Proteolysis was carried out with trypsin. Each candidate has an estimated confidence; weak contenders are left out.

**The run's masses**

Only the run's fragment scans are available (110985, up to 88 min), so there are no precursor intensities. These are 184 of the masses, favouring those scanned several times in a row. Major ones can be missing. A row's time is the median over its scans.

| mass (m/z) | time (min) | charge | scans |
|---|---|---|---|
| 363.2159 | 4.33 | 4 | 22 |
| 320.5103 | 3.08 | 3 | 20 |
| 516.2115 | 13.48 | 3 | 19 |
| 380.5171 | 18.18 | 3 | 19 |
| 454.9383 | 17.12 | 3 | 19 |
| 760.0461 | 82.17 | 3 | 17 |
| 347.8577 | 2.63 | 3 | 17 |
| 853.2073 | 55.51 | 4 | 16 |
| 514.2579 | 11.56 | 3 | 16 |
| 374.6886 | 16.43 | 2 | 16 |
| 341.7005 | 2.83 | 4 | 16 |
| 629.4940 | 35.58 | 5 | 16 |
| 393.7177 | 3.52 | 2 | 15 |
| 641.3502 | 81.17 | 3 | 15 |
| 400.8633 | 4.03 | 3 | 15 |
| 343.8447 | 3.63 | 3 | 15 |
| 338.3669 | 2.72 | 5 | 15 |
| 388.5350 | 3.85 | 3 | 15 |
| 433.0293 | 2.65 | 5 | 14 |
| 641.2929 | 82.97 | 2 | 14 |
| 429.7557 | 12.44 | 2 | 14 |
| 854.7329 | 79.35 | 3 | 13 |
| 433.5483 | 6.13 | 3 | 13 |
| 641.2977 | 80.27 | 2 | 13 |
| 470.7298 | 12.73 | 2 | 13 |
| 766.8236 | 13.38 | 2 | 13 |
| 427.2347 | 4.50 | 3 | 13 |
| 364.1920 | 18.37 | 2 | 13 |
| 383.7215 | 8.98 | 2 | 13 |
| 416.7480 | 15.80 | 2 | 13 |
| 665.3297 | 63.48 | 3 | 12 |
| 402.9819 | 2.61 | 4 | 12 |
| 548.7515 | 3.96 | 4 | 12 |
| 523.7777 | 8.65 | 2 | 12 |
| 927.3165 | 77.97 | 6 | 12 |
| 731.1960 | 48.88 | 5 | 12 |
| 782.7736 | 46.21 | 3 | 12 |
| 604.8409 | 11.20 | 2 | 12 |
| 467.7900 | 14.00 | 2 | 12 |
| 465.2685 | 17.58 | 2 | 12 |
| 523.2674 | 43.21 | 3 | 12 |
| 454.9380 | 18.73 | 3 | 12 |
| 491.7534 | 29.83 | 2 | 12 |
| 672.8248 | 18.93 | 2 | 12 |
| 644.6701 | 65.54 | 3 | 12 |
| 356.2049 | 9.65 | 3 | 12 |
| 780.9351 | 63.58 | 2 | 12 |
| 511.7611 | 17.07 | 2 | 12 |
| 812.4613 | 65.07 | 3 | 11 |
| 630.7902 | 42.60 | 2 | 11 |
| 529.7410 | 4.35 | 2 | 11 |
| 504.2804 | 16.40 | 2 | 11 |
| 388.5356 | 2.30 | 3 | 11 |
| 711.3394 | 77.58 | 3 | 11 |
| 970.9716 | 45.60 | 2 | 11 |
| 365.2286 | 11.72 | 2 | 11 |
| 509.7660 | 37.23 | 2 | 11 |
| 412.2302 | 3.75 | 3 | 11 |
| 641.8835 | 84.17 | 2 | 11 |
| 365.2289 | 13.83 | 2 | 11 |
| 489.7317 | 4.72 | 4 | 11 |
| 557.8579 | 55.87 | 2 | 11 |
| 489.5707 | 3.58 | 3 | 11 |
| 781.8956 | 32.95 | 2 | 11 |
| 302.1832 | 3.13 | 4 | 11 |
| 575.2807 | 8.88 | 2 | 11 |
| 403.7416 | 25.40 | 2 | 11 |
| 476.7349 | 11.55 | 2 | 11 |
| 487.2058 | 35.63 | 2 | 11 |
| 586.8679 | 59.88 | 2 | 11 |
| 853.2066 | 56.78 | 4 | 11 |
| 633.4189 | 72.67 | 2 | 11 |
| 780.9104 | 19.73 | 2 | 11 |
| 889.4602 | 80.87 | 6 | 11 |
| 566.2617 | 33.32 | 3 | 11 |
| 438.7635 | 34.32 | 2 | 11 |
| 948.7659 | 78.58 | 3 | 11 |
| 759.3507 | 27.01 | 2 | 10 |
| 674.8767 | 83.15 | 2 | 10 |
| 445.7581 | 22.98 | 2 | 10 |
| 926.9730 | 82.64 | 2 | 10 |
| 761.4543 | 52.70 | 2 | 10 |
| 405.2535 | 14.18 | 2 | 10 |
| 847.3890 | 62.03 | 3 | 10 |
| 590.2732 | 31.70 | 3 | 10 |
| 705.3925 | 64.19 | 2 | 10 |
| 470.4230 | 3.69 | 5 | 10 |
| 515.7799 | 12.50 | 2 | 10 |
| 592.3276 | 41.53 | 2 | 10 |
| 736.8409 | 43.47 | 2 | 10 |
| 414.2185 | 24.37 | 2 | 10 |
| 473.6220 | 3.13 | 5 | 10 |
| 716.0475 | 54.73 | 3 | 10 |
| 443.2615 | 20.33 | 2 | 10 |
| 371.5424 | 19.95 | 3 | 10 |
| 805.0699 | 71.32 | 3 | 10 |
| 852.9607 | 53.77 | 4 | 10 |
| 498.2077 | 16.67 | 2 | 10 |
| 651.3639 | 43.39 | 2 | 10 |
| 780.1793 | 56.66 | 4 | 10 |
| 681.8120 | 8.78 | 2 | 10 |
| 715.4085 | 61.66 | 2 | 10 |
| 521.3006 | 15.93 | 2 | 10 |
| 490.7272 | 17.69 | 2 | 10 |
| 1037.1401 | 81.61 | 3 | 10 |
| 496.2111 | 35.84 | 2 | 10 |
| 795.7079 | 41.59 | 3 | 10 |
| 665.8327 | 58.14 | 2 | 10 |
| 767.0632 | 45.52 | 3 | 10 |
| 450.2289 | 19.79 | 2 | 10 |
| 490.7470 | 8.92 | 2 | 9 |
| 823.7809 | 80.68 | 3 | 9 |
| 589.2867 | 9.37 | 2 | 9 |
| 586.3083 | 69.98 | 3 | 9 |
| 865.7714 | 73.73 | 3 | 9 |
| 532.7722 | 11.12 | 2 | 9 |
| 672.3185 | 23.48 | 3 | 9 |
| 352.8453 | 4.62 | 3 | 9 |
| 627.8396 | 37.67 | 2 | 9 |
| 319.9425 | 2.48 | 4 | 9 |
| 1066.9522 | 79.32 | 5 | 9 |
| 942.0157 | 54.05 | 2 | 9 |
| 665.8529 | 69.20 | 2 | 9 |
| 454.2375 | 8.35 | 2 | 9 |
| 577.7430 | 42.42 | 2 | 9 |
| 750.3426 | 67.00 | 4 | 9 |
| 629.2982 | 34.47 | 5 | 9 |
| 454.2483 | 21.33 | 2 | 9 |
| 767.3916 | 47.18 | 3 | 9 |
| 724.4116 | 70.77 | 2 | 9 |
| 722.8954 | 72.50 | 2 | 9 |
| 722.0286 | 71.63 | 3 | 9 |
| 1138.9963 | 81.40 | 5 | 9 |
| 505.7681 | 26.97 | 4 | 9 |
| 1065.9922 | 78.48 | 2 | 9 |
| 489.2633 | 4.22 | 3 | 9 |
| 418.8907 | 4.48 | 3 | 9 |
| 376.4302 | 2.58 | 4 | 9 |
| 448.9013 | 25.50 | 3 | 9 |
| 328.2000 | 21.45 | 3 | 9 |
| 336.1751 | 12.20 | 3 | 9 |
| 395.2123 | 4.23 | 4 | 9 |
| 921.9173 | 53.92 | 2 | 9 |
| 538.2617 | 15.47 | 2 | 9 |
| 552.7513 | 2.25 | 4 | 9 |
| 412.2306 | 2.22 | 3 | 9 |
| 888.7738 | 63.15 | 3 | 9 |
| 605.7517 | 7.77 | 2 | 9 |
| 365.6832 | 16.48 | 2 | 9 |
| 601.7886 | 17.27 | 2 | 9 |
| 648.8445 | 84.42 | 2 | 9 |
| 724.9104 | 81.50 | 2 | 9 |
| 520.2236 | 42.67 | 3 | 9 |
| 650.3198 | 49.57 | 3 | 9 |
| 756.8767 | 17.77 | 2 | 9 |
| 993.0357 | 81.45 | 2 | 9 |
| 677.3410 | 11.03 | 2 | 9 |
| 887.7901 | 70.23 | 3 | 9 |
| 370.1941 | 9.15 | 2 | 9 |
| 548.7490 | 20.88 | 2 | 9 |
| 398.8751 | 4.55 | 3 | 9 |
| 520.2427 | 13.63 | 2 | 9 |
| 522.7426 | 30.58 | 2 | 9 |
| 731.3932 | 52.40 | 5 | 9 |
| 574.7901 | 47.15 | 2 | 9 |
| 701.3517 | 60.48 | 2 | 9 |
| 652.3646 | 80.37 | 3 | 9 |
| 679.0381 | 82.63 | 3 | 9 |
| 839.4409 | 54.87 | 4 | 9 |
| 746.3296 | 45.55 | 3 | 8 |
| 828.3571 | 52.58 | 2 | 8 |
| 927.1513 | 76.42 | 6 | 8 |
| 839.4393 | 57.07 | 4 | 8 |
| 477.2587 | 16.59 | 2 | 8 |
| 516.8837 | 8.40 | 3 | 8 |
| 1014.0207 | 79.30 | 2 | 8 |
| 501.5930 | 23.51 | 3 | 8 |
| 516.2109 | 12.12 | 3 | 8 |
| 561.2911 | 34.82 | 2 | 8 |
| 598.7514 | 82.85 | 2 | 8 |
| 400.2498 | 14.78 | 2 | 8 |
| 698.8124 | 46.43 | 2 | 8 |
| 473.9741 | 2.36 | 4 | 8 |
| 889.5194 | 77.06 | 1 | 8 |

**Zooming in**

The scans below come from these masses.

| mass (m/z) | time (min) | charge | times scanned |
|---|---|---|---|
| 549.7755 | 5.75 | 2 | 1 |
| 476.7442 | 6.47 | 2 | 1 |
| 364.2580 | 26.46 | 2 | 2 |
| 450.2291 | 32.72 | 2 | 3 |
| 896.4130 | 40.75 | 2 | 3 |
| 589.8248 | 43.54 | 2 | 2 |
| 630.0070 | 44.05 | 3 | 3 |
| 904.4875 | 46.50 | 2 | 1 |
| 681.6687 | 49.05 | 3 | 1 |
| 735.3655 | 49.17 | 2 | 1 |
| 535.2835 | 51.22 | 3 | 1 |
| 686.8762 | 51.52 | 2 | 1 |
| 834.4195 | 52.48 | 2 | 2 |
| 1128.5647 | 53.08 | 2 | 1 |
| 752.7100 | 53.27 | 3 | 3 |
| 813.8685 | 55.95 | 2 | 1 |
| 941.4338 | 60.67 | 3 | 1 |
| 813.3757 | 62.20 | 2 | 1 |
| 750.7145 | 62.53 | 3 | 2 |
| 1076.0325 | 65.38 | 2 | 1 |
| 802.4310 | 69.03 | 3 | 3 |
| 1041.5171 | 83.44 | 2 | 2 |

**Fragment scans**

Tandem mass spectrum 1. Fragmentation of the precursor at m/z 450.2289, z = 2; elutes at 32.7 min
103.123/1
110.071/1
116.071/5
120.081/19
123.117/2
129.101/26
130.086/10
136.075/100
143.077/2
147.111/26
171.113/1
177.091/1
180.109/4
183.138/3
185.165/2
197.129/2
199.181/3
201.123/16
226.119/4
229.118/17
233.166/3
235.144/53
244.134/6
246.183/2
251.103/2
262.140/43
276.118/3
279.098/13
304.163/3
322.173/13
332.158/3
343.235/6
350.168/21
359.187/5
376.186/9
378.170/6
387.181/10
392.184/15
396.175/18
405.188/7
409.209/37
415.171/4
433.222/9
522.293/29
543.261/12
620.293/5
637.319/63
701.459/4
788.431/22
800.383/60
Putative peptide: VYDLFDK 0.99
Fragment assignments:
- 120.081: Imm-F
- 129.101: y1-H2O+
- 130.086: y1-NH3+
- 136.075: Imm-Y
- 147.111: y1+
- 201.123: internal-DL-CO
- 229.118: internal-DL
- 235.144: a2+
- 251.103: internal-YD-CO
- 262.140: y2+
- 279.098: internal-YD
- 350.168: a3+
- 376.186: internal-DLF
- 378.170: b3+
- 392.184: y3-NH3+
- 409.209: y3+
- 522.293: y4+
- 620.293: y5-NH3+
- 637.319: y5+
- 800.383: y6+

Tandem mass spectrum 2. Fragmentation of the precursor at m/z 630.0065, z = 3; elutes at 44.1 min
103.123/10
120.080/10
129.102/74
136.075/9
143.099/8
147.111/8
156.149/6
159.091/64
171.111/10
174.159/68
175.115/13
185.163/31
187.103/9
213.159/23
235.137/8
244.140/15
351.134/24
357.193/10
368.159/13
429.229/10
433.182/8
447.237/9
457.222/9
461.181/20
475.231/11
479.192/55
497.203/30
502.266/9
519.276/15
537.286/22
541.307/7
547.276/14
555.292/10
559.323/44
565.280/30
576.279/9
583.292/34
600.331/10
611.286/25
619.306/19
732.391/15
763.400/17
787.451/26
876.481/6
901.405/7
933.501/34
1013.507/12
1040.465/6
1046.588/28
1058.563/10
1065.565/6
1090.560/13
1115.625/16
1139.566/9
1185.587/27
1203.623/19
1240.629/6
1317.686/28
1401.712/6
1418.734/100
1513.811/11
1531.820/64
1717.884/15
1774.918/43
Putative peptide: LGWLTNLSTDTGANLRR 0.99
Fragment assignments:
- 159.091: Imm-W
- 171.111: b2+
- 357.193: b3+
- 502.266: y9++
- 787.451: y7+
- 1090.560: y10+
- 1185.587: b11-NH3+
- 1317.686: y12+
- 1401.712: y13-NH3+
- 1418.734: y13+
- 1513.811: y14-H2O+
- 1531.820: y14+
- 1717.884: y15+
- 1774.918: y16+

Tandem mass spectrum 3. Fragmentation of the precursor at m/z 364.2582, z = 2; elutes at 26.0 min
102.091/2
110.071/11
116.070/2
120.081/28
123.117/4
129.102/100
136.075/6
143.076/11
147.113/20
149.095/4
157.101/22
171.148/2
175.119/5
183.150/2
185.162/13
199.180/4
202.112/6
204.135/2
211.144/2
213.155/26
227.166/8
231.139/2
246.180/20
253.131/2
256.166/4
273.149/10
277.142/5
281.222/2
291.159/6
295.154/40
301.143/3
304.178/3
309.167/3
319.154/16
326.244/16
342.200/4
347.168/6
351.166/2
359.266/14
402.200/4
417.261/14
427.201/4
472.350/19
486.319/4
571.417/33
Putative peptide: GVVLIVK 0.99
Fragment assignments:
- 129.102: a2+
- 147.113: y1+
- 246.180: y2+
- 256.166: b3+
- 326.244: internal-VLI
- 359.266: y3+
- 472.350: y4+
- 571.417: y5+

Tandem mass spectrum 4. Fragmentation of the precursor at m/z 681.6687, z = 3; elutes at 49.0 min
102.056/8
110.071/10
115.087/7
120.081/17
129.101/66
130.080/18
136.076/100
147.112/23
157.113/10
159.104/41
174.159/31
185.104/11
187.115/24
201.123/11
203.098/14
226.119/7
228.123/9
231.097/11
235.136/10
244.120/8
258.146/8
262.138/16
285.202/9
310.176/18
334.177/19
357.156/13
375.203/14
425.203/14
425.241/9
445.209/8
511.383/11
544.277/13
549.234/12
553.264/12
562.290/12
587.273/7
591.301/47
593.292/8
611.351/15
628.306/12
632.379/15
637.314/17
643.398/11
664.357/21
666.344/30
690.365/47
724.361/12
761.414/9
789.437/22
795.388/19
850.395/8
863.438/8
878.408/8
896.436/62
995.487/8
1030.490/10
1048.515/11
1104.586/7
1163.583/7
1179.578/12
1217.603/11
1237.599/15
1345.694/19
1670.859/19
Putative peptide: YGLVQIDGDSVTELQDYK 0.99
Fragment assignments:
- 102.056: Imm-E
- 129.101: y1-H2O+
- 136.076: Imm-Y
- 147.112: y1+
- 310.176: y2+
- 334.177: b3+
- 425.203: y3+
- 544.277: b5-NH3+
- 553.264: y4+
- 666.344: y5+
- 795.388: y6+
- 896.436: y7+
- 1030.490: b10-H2O+

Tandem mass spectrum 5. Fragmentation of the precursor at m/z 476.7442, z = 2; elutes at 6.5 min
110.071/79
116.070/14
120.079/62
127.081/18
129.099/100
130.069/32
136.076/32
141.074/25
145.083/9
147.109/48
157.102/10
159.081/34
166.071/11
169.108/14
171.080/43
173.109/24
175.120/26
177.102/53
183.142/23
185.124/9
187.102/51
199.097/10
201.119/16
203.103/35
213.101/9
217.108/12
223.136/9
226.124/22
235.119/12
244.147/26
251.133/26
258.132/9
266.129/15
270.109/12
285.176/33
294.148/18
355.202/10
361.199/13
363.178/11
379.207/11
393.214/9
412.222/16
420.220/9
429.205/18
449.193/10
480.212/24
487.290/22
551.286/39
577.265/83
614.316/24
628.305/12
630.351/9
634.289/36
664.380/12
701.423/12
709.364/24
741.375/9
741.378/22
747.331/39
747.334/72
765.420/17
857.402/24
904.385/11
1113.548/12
Putative peptide: GETLSAVM[Oxidation]K with an M+1 precursor 0.85 or none of these 0.15
Fragment assignments:
- 270.109: b3-H2O+
- 294.148: y2+
- 393.214: y3+
- 487.290: y5-CH4SO+
- 551.286: y5+
- 664.380: y6+
- 701.423: y7-CH4SO+
- 741.378: b8-CH4SO+
- 765.420: y7+

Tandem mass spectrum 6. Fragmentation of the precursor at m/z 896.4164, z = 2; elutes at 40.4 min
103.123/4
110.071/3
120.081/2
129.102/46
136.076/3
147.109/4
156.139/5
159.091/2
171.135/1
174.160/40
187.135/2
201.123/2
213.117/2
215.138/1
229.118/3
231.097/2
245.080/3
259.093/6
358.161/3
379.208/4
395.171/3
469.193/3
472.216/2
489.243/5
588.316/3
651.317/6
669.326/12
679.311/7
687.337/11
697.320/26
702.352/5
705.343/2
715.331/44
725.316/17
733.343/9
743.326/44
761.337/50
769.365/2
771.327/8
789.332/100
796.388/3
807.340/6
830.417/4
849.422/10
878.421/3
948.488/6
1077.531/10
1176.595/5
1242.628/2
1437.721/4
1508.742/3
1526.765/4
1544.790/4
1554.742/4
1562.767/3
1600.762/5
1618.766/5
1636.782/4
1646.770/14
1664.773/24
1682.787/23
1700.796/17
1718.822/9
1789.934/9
Putative peptide: EELDEVEVFNVNNNK 0.90
Fragment assignments:
- 120.081: Imm-F
- 129.102: y1-H2O+
- 231.097: a2+
- 259.093: b2+
- 469.193: b4-H2O+
- 472.216: y4-NH3+
- 489.243: y4+
- 588.316: y5+
- 702.352: y6+
- 849.422: y7+
- 948.488: y8+
- 1077.531: y9+
- 1176.595: y10+

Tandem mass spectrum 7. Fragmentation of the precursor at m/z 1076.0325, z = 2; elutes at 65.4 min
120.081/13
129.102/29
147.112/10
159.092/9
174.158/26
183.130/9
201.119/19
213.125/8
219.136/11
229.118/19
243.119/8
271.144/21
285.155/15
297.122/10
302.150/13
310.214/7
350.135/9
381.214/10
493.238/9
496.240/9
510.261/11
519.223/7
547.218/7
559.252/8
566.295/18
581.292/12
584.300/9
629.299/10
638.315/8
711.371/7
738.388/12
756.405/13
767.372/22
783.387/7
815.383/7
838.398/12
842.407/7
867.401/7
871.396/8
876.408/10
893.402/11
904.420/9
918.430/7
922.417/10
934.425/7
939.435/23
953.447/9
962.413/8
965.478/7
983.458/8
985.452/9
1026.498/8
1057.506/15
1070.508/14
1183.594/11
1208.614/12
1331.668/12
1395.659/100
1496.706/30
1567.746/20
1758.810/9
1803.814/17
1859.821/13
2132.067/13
Putative peptide: EVLGNAATPDIMTAWAEAYK 0.90
Fragment assignments:
- 129.102: y1-H2O+
- 147.112: y1+
- 159.092: Imm-W
- 229.118: b2+
- 285.155: internal-LGN
- 381.214: y3+
- 496.240: b5-NH3+
- 510.261: y4+
- 566.295: b6-H2O+
- 581.292: y5+
- 584.300: b6+
- 629.299: internal-PDIMTA
- 638.315: b7-NH3+
- 738.388: b8-H2O+
- 767.372: y6+
- 838.398: y7+
- 922.417: y8-NH3+
- 953.447: y18-NH3++
- 1070.508: y9+
- 1183.594: y10+
- 1395.659: y12+
- 1496.706: y13+
- 1567.746: y14+

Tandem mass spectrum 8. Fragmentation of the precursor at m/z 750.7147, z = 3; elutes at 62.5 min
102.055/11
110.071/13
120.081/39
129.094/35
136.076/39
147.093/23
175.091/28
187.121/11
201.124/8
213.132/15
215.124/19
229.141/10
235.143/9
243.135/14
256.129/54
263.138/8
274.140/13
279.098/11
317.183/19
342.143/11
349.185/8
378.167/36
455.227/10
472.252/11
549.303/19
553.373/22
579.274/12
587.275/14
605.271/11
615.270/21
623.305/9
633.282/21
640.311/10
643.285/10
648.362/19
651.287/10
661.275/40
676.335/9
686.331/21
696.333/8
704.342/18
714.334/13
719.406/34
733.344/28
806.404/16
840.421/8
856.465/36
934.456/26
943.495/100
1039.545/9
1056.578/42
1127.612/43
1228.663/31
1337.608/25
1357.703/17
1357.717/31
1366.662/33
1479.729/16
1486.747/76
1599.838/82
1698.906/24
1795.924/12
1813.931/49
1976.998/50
Putative peptide: SSVYDVIEETAISHAVSLSSR 0.99
Fragment assignments:
- 102.055: Imm-E
- 110.071: Imm-H
- 136.076: Imm-Y
- 201.124: internal-IS
- 235.143: internal-VY-CO
- 243.135: internal-IE
- 256.129: b3-H2O+
- 263.138: internal-VY
- 274.140: b3+
- 279.098: internal-YD
- 349.185: y3+
- 378.167: internal-VYD
- 472.252: y9++
- 549.303: y5+
- 633.282: b6-H2O+
- 648.362: y6+
- 719.406: y7+
- 856.465: y8+
- 943.495: y9+
- 1039.545: y10-NH3+
- 1056.578: y10+
- 1127.612: y11+
- 1228.663: y12+
- 1357.703: y13+
- 1486.747: y14+
- 1599.838: y15+
- 1698.906: y16+
- 1795.924: y17-H2O+
- 1813.931: y17+
- 1976.998: y18+

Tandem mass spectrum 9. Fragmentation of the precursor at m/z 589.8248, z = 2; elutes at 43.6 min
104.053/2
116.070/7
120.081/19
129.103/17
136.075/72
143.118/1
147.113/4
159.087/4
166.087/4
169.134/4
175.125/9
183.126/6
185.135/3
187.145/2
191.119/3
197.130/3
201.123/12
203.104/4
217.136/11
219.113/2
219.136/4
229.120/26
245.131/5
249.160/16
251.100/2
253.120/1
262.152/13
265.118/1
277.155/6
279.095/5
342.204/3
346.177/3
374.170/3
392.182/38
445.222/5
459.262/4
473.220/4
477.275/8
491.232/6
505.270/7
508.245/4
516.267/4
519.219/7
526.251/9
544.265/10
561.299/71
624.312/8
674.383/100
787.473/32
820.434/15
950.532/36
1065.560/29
Putative peptide: IDYIIGLESR 0.99
Fragment assignments:
- 136.075: Imm-Y
- 201.123: a2+
- 229.120: b2+
- 249.160: internal-YI-CO
- 262.152: y2+
- 277.155: internal-YI
- 374.170: b3-H2O+
- 392.182: b3+
- 477.275: a4+
- 505.270: b4+
- 561.299: y5+
- 674.383: y6+
- 787.473: y7+
- 950.532: y8+
- 1065.560: y9+

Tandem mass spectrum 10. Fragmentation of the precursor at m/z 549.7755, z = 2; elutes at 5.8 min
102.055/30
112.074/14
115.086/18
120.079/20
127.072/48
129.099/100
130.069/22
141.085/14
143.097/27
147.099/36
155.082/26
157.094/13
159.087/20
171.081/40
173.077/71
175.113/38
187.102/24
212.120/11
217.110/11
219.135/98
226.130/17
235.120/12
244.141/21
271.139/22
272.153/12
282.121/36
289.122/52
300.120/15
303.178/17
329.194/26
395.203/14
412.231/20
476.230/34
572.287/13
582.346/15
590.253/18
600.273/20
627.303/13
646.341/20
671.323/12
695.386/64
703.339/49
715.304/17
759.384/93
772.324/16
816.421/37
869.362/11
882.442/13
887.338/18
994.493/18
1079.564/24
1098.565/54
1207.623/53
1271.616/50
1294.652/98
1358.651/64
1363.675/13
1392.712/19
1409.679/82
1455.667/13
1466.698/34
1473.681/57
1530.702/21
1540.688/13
Putative peptide: SGHLLDGDGAR with an M+1 precursor 0.65 or none of these 0.35
Fragment assignments:
- 282.121: b3+
- 303.178: y3+
- 395.203: b4+
- 590.253: y6+
- 703.339: y7+
- 816.421: y8+

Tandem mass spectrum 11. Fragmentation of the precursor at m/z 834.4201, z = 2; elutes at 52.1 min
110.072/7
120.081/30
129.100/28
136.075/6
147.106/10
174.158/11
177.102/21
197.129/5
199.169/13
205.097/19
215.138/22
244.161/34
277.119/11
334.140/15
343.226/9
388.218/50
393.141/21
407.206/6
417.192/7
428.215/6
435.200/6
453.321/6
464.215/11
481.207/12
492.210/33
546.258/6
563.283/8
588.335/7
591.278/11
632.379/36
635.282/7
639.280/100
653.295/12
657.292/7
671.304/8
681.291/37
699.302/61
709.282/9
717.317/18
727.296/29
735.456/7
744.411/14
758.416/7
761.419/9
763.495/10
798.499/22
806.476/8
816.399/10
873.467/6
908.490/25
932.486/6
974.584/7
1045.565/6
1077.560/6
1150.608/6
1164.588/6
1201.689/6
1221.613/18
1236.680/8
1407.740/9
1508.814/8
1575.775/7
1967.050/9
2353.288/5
Putative peptide: GFEIGSGFEGVSIPGSK 0.99
Fragment assignments:
- 120.081: Imm-F
- 177.102: a2+
- 205.097: b2+
- 334.140: b3+
- 388.218: y4+
- 563.283: a6+
- 588.335: y6+
- 591.278: b6+
- 873.467: y9+
- 1077.560: y11+
- 1164.588: y12+
- 1221.613: y13+

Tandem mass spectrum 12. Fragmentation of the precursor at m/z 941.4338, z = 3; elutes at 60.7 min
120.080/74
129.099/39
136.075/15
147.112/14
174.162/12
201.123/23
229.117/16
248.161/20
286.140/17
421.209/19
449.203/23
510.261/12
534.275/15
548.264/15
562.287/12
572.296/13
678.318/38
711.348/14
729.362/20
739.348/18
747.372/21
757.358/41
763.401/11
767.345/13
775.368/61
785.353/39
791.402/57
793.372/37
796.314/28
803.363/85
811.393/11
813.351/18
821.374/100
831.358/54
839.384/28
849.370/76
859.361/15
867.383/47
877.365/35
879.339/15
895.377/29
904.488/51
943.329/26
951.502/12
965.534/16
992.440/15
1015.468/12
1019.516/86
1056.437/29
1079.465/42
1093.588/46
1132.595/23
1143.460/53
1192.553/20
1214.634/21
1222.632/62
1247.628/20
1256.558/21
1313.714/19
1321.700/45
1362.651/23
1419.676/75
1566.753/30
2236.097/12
Putative peptide: RTEYQLLDIDDGFLSLM[Oxidation]NM[Oxidation]DGDTK 0.99
Fragment assignments:
- 120.080: Imm-F
- 136.075: Imm-Y
- 147.112: y1+
- 248.161: y2+
- 510.261: b8++
- 678.318: b5+
- 775.368: b13-NH3++
- 791.402: b6+
- 796.314: y7+
- 904.488: b7+
- 992.440: y9-CH4SO+
- 1019.516: b8+
- 1056.437: y9+
- 1079.465: y10-CH4SO+
- 1132.595: b9+
- 1143.460: y10+
- 1192.553: y11-CH4SO+
- 1247.628: b10+
- 1256.558: y11+
- 1362.651: b11+
- 1419.676: b12+
- 1566.753: b13+

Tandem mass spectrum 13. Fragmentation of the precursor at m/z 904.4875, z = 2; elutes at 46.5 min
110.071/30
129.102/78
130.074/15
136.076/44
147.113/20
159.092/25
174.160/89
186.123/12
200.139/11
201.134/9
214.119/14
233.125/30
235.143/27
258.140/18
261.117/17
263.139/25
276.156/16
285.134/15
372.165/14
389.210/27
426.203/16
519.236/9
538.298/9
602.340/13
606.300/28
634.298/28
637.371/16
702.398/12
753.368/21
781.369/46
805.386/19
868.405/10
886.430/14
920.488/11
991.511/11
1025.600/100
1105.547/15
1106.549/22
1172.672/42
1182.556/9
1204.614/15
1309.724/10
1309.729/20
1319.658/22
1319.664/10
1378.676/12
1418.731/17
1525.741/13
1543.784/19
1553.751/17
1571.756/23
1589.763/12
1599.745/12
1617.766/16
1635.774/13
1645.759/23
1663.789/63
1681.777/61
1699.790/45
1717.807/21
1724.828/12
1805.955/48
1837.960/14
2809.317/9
Putative peptide: YVYAHFPINVNVIEK with an M+2 precursor 0.99
Fragment assignments:
- 110.071: Imm-H
- 129.102: y1-H2O+
- 136.076: Imm-Y
- 147.113: y1+
- 235.143: a2+
- 263.139: b2+
- 276.156: y2+
- 372.165: internal-YAH
- 426.203: b3+
- 519.236: internal-YAHF
- 538.298: internal-PINVN
- 606.300: a5+
- 634.298: b5+
- 637.371: internal-PINVNV
- 753.368: a6+
- 781.369: b6+
- 991.511: b8+
- 1025.600: y9+
- 1105.547: b9+
- 1106.549: b9+ 13C
- 1172.672: y10+
- 1204.614: b10+
- 1309.724: y11+
- 1805.955: precursor+

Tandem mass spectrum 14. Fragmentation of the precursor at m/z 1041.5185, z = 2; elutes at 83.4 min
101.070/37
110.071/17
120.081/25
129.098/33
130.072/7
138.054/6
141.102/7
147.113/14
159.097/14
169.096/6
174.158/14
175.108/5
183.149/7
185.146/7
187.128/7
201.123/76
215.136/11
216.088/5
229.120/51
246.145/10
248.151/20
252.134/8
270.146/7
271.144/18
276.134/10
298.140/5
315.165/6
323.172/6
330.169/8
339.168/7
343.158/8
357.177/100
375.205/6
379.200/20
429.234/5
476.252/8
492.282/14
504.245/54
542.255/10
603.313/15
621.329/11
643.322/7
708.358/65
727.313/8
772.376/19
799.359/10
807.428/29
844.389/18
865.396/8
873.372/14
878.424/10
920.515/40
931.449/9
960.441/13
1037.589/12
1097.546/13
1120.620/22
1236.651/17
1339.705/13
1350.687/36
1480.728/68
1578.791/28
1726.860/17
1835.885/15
Putative peptide: DIQFVEDN[Deamidated]SLLVSEIMTK 0.90
Fragment assignments:
- 101.070: Imm-Q
- 120.081: Imm-F
- 147.113: y1+
- 201.123: a2+
- 229.120: b2+
- 276.134: internal-QF
- 339.168: b3-H2O+
- 357.177: b3+
- 375.205: internal-QFV
- 379.200: y3+
- 429.234: internal-N[Deamidated]SLL
- 476.252: a4+
- 492.282: y4+
- 504.245: b4+
- 603.313: b5+
- 621.329: y5+
- 708.358: y6+
- 807.428: y7+
- 920.515: y8+
- 1120.620: y10+
- 1350.687: y12+
- 1578.791: y14+

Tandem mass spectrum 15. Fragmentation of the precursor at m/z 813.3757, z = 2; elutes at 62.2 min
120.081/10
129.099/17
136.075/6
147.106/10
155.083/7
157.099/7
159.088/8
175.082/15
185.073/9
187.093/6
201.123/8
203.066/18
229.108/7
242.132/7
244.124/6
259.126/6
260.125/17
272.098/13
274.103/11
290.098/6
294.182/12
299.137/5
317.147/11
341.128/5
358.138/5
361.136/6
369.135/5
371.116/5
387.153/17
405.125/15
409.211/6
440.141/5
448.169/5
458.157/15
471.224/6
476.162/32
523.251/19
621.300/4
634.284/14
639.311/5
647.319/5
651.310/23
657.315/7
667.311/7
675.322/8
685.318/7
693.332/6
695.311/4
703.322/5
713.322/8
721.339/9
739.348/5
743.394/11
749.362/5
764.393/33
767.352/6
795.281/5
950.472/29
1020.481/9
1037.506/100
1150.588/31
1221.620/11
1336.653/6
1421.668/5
Putative peptide: DSSDAISWLQNDFK 0.99
Fragment assignments:
- 120.081: Imm-F
- 201.123: internal-IS
- 203.066: b2+
- 274.103: internal-SDA
- 290.098: b3+
- 294.182: y2+
- 358.138: internal-QND
- 361.136: internal-SSDA
- 405.125: b4+
- 409.211: y3+
- 448.169: a5+
- 476.162: b5+
- 523.251: y4+
- 634.284: y5-NH3+
- 651.310: y5+
- 764.393: y6+
- 950.472: y7+
- 1020.481: y8-NH3+
- 1037.506: y8+
- 1150.588: y9+
- 1221.620: y10+
- 1336.653: y11+

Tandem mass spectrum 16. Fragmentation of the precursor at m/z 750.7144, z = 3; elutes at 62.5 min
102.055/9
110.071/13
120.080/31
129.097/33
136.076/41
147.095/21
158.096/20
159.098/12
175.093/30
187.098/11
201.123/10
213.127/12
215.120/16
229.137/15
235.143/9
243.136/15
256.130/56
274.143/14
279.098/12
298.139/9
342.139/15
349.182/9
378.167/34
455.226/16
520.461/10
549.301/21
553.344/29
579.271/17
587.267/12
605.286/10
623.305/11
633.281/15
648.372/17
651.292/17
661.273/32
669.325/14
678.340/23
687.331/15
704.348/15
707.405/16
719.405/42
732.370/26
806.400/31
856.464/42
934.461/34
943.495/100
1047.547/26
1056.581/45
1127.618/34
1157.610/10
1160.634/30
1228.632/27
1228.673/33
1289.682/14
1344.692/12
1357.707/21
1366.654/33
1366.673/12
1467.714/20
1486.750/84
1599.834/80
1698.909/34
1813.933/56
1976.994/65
Same precursor as scan 8 and at about the same time. The peaks in common include scan 8's y11+, y12+, y13+, y14+, y15+, y16+, y17+ and y18+.
Putative peptide: SSVYDVIEETAISHAVSLSSR 0.99
Fragment assignments:
- 102.055: Imm-E
- 110.071: Imm-H
- 136.076: Imm-Y
- 175.093: y3++
- 201.123: internal-IS
- 243.136: internal-IE
- 256.130: b3-H2O+
- 274.143: b3+
- 279.098: internal-YD
- 349.182: y3+
- 378.167: internal-VYD
- 549.301: y5+
- 623.305: a6+
- 648.372: y6+
- 651.292: b6+
- 719.405: y7+
- 856.464: y8+
- 943.495: y9+
- 1056.581: y10+
- 1127.618: y11+
- 1228.673: y12+
- 1357.707: y13+
- 1486.750: y14+
- 1599.834: y15+
- 1698.909: y16+
- 1813.933: y17+
- 1976.994: y18+

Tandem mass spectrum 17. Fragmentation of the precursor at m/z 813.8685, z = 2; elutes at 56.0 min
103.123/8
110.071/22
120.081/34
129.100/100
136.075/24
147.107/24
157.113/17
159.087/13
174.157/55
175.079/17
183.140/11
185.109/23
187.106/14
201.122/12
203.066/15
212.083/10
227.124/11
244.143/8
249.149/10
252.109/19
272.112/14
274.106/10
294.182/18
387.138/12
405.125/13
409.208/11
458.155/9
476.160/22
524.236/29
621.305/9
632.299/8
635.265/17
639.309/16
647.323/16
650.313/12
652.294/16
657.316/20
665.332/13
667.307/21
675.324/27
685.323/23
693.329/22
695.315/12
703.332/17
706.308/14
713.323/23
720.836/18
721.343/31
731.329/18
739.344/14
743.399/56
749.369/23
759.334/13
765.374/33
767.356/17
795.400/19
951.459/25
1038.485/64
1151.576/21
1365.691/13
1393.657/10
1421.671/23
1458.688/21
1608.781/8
Against scan 15, this peptide measures about 0.99 Da heavier. Recurring here: scan 15's b2+, b4+, b5+, y2+ and y3+. Moved by the same mass: that scan's y4+ to 524.236, y5+ to 652.294, y6+ to 765.374, y7+ to 951.459, y8+ to 1038.485.
Putative peptide: DSSDAISWLQN[Deamidated]DFK 0.99
Fragment assignments:
- 120.081: Imm-F
- 203.066: b2+
- 274.106: internal-SDA
- 294.182: y2+
- 405.125: b4+
- 409.208: y3+
- 458.155: b5-H2O+
- 476.160: b5+
- 524.236: y4+
- 635.265: y5-NH3+
- 652.294: y5+
- 765.374: y6+
- 951.459: y7+
- 1038.485: y8+
- 1151.576: y9+

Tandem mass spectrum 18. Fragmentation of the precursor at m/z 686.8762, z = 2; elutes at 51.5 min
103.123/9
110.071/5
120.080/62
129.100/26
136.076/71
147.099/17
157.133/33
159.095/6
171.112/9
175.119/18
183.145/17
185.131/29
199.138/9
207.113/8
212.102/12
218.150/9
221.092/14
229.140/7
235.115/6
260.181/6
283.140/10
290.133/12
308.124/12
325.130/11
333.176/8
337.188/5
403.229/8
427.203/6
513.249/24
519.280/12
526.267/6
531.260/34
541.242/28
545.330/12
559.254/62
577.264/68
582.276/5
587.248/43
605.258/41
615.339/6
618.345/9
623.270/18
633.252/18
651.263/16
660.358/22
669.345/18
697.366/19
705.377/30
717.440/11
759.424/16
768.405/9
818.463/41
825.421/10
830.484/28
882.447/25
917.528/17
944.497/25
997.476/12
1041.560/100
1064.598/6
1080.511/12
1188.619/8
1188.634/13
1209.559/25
Putative peptide: AIFPNAVDGDLLK 0.99
Fragment assignments:
- 120.080: Imm-F
- 157.133: a2+
- 185.131: b2+
- 283.140: internal-PNA
- 526.267: b5-NH3+
- 545.330: y5+
- 660.358: y6+
- 759.424: y7+
- 944.497: y9+
- 1041.560: y10+
- 1188.619: y11+

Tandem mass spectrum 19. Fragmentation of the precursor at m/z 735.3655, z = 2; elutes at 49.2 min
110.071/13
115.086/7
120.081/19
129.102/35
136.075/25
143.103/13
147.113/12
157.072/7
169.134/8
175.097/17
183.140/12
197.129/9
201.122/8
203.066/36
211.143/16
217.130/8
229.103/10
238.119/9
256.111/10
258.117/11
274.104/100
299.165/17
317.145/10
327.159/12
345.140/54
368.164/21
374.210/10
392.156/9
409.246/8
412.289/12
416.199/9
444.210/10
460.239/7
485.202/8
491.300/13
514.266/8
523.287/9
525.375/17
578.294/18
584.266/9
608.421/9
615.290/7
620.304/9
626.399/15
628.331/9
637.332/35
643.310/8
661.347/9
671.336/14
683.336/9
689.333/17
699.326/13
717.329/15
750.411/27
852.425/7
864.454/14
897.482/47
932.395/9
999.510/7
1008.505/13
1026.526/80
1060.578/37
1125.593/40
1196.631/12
Putative peptide: SDAAVEFINNYVK 0.99
Fragment assignments:
- 120.081: Imm-F
- 129.102: y1-H2O+
- 136.075: Imm-Y
- 147.113: y1+
- 203.066: b2+
- 274.104: b3+
- 317.145: a4+
- 345.140: b4+
- 392.156: internal-NNY
- 409.246: y3+
- 444.210: b5+
- 523.287: y4+
- 620.304: y5-NH3+
- 637.332: y5+
- 683.336: y12-NH3++
- 750.411: y6+
- 897.482: y7+
- 1008.505: y8-H2O+
- 1026.526: y8+
- 1125.593: y9+
- 1196.631: y10+

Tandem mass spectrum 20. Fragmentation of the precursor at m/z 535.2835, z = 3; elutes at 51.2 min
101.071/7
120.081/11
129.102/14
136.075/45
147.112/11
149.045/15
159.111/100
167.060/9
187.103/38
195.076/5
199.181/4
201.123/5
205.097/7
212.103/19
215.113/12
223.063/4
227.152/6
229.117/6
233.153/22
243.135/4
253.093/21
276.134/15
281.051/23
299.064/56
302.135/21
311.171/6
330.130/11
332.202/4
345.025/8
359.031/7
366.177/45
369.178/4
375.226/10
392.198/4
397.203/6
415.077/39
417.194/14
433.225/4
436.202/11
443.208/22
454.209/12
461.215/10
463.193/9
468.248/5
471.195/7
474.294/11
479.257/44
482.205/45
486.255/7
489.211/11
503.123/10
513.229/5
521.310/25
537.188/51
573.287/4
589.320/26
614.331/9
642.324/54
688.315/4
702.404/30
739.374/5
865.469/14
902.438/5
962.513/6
Putative peptide: DHLIYPYLDVDLK 0.99
Fragment assignments:
- 129.102: y1-H2O+
- 136.075: Imm-Y
- 147.112: y1+
- 253.093: b2+
- 330.130: internal-DVD
- 366.177: b3+
- 375.226: y3+
- 474.294: y4+
- 479.257: b4+
- 589.320: y5+
- 614.331: a5+
- 642.324: b5+
- 702.404: y6+
- 739.374: b6+
- 865.469: y7+
- 902.438: b7+
- 962.513: y8+

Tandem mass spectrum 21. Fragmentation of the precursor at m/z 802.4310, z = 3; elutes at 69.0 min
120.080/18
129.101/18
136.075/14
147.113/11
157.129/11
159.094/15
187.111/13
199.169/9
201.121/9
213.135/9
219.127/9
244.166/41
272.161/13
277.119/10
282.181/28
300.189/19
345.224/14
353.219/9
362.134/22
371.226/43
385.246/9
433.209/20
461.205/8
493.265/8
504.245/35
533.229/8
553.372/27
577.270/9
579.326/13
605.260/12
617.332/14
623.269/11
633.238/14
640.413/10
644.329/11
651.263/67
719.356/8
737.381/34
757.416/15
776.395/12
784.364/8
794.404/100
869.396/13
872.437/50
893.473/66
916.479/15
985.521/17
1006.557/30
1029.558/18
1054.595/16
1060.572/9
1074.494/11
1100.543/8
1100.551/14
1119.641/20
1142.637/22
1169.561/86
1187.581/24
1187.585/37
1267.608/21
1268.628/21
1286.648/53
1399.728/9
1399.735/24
Putative peptide: KADLDTLDIDSVLLVGGTSFTPK 0.99
Fragment assignments:
- 120.080: Imm-F
- 129.101: y1-H2O+
- 147.113: y1+
- 244.166: y2+
- 433.209: internal-SFTP
- 493.265: b9++
- 644.329: b6+
- 737.381: y7+
- 757.416: b7+
- 776.395: y8-H2O+
- 794.404: y8+
- 872.437: b8+
- 893.473: y9+
- 985.521: b9+
- 1006.557: y10+
- 1100.551: b10+
- 1119.641: y11+
- 1169.561: b11-H2O+
- 1187.581: b11+
- 1268.628: b12-H2O+
- 1286.648: b12+
- 1399.728: b13+

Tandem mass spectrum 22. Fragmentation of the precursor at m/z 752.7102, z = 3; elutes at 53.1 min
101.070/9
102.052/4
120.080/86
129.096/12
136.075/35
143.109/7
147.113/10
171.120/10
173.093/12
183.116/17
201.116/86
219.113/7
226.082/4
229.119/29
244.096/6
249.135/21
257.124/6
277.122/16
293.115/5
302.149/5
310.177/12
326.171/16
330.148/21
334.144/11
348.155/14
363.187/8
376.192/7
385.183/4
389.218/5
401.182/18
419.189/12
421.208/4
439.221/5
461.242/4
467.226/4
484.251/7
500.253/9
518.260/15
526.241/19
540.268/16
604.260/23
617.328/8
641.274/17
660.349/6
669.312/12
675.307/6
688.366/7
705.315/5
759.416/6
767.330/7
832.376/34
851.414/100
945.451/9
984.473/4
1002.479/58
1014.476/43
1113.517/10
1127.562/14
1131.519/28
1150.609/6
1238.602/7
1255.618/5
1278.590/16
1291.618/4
Putative peptide: EAFAVVAANQQLYPLDYDTK 0.99
Fragment assignments:
- 101.070: Imm-Q
- 120.080: Imm-F
- 136.075: Imm-Y
- 147.113: y1+
- 173.093: a2+
- 219.113: internal-AF
- 229.119: internal-LD
- 257.124: internal-QQ
- 326.171: internal-PLD
- 330.148: b3-H2O+
- 348.155: b3+
- 363.187: y3+
- 385.183: internal-AANQ
- 389.218: internal-AFAV
- 401.182: b4-H2O+
- 419.189: b4+
- 484.251: internal-NQQL
- 500.253: b5-H2O+
- 518.260: b5+
- 604.260: internal-PLDYD
- 617.328: b6+
- 641.274: y5+
- 688.366: b7+
- 851.414: y7+
- 984.473: b10-NH3+
- 1014.476: y8+
- 1127.562: y9+
- 1238.602: y10-NH3+
- 1255.618: y10+

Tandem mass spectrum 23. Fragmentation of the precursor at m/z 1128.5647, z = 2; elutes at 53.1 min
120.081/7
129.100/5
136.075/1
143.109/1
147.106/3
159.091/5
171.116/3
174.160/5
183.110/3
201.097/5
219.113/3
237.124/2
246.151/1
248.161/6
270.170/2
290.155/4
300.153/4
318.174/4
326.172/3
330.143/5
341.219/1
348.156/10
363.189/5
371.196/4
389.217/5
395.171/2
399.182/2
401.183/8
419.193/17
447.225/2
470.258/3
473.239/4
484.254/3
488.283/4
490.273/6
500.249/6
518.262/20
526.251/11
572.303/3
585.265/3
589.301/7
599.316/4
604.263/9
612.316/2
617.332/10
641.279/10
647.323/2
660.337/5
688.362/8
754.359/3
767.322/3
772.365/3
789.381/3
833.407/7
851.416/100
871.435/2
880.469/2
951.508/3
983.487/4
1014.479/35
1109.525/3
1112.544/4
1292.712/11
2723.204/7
Same neutral mass as scan 22, at another charge and at about the same time. The peaks in common include that scan's b4+, b5+, b6+, b7+, y3+, y5+, y7+ and y8+.
Putative peptide: EAFAVVAANQQLYPLDYDTK 0.99
Fragment assignments:
- 120.081: Imm-F
- 136.075: Imm-Y
- 219.113: internal-AF
- 248.161: y2+
- 326.172: internal-PLD
- 330.143: b3-H2O+
- 341.219: internal-AVVA
- 348.156: b3+
- 363.189: y3+
- 389.217: internal-AFAV
- 401.183: b4-H2O+
- 419.193: b4+
- 484.254: internal-NQQL
- 500.249: b5-H2O+
- 518.262: b5+
- 526.251: y4+
- 599.316: b6-H2O+
- 604.263: internal-PLDYD
- 617.332: b6+
- 641.279: y5+
- 688.362: b7+
- 754.359: y6+
- 833.407: y7-H2O+
- 851.416: y7+
- 983.487: b10-H2O+
- 1014.479: y8+
- 1112.544: b11-NH3+

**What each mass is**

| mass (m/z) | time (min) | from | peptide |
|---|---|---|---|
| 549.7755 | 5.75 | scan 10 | SGHLLDGDGAR with an M+1 precursor (uncertain) |
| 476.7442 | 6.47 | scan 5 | GETLSAVM[Oxidation]K with an M+1 precursor |
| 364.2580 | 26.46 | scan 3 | GVVLIVK |
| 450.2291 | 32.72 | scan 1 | VYDLFDK |
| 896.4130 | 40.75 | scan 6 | EELDEVEVFNVNNNK |
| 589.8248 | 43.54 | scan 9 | IDYIIGLESR |
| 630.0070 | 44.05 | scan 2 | LGWLTNLSTDTGANLRR |
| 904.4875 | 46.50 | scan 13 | YVYAHFPINVNVIEK with an M+2 precursor |
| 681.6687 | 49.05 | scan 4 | YGLVQIDGDSVTELQDYK |
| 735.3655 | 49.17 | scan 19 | SDAAVEFINNYVK |
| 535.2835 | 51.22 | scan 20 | DHLIYPYLDVDLK |
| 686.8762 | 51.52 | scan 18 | AIFPNAVDGDLLK |
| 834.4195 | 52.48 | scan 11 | GFEIGSGFEGVSIPGSK |
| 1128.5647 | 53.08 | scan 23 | EAFAVVAANQQLYPLDYDTK |
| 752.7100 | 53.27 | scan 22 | EAFAVVAANQQLYPLDYDTK |
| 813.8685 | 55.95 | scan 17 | DSSDAISWLQN[Deamidated]DFK |
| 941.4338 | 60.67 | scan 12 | RTEYQLLDIDDGFLSLM[Oxidation]NM[Oxidation]DGDTK |
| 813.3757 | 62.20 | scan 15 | DSSDAISWLQNDFK |
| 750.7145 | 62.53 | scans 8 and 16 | SSVYDVIEETAISHAVSLSSR |
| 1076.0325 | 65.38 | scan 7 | EVLGNAATPDIMTAWAEAYK |
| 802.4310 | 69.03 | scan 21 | KADLDTLDIDSVLLVGGTSFTPK |
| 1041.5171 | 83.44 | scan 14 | DIQFVEDN[Deamidated]SLLVSEIMTK |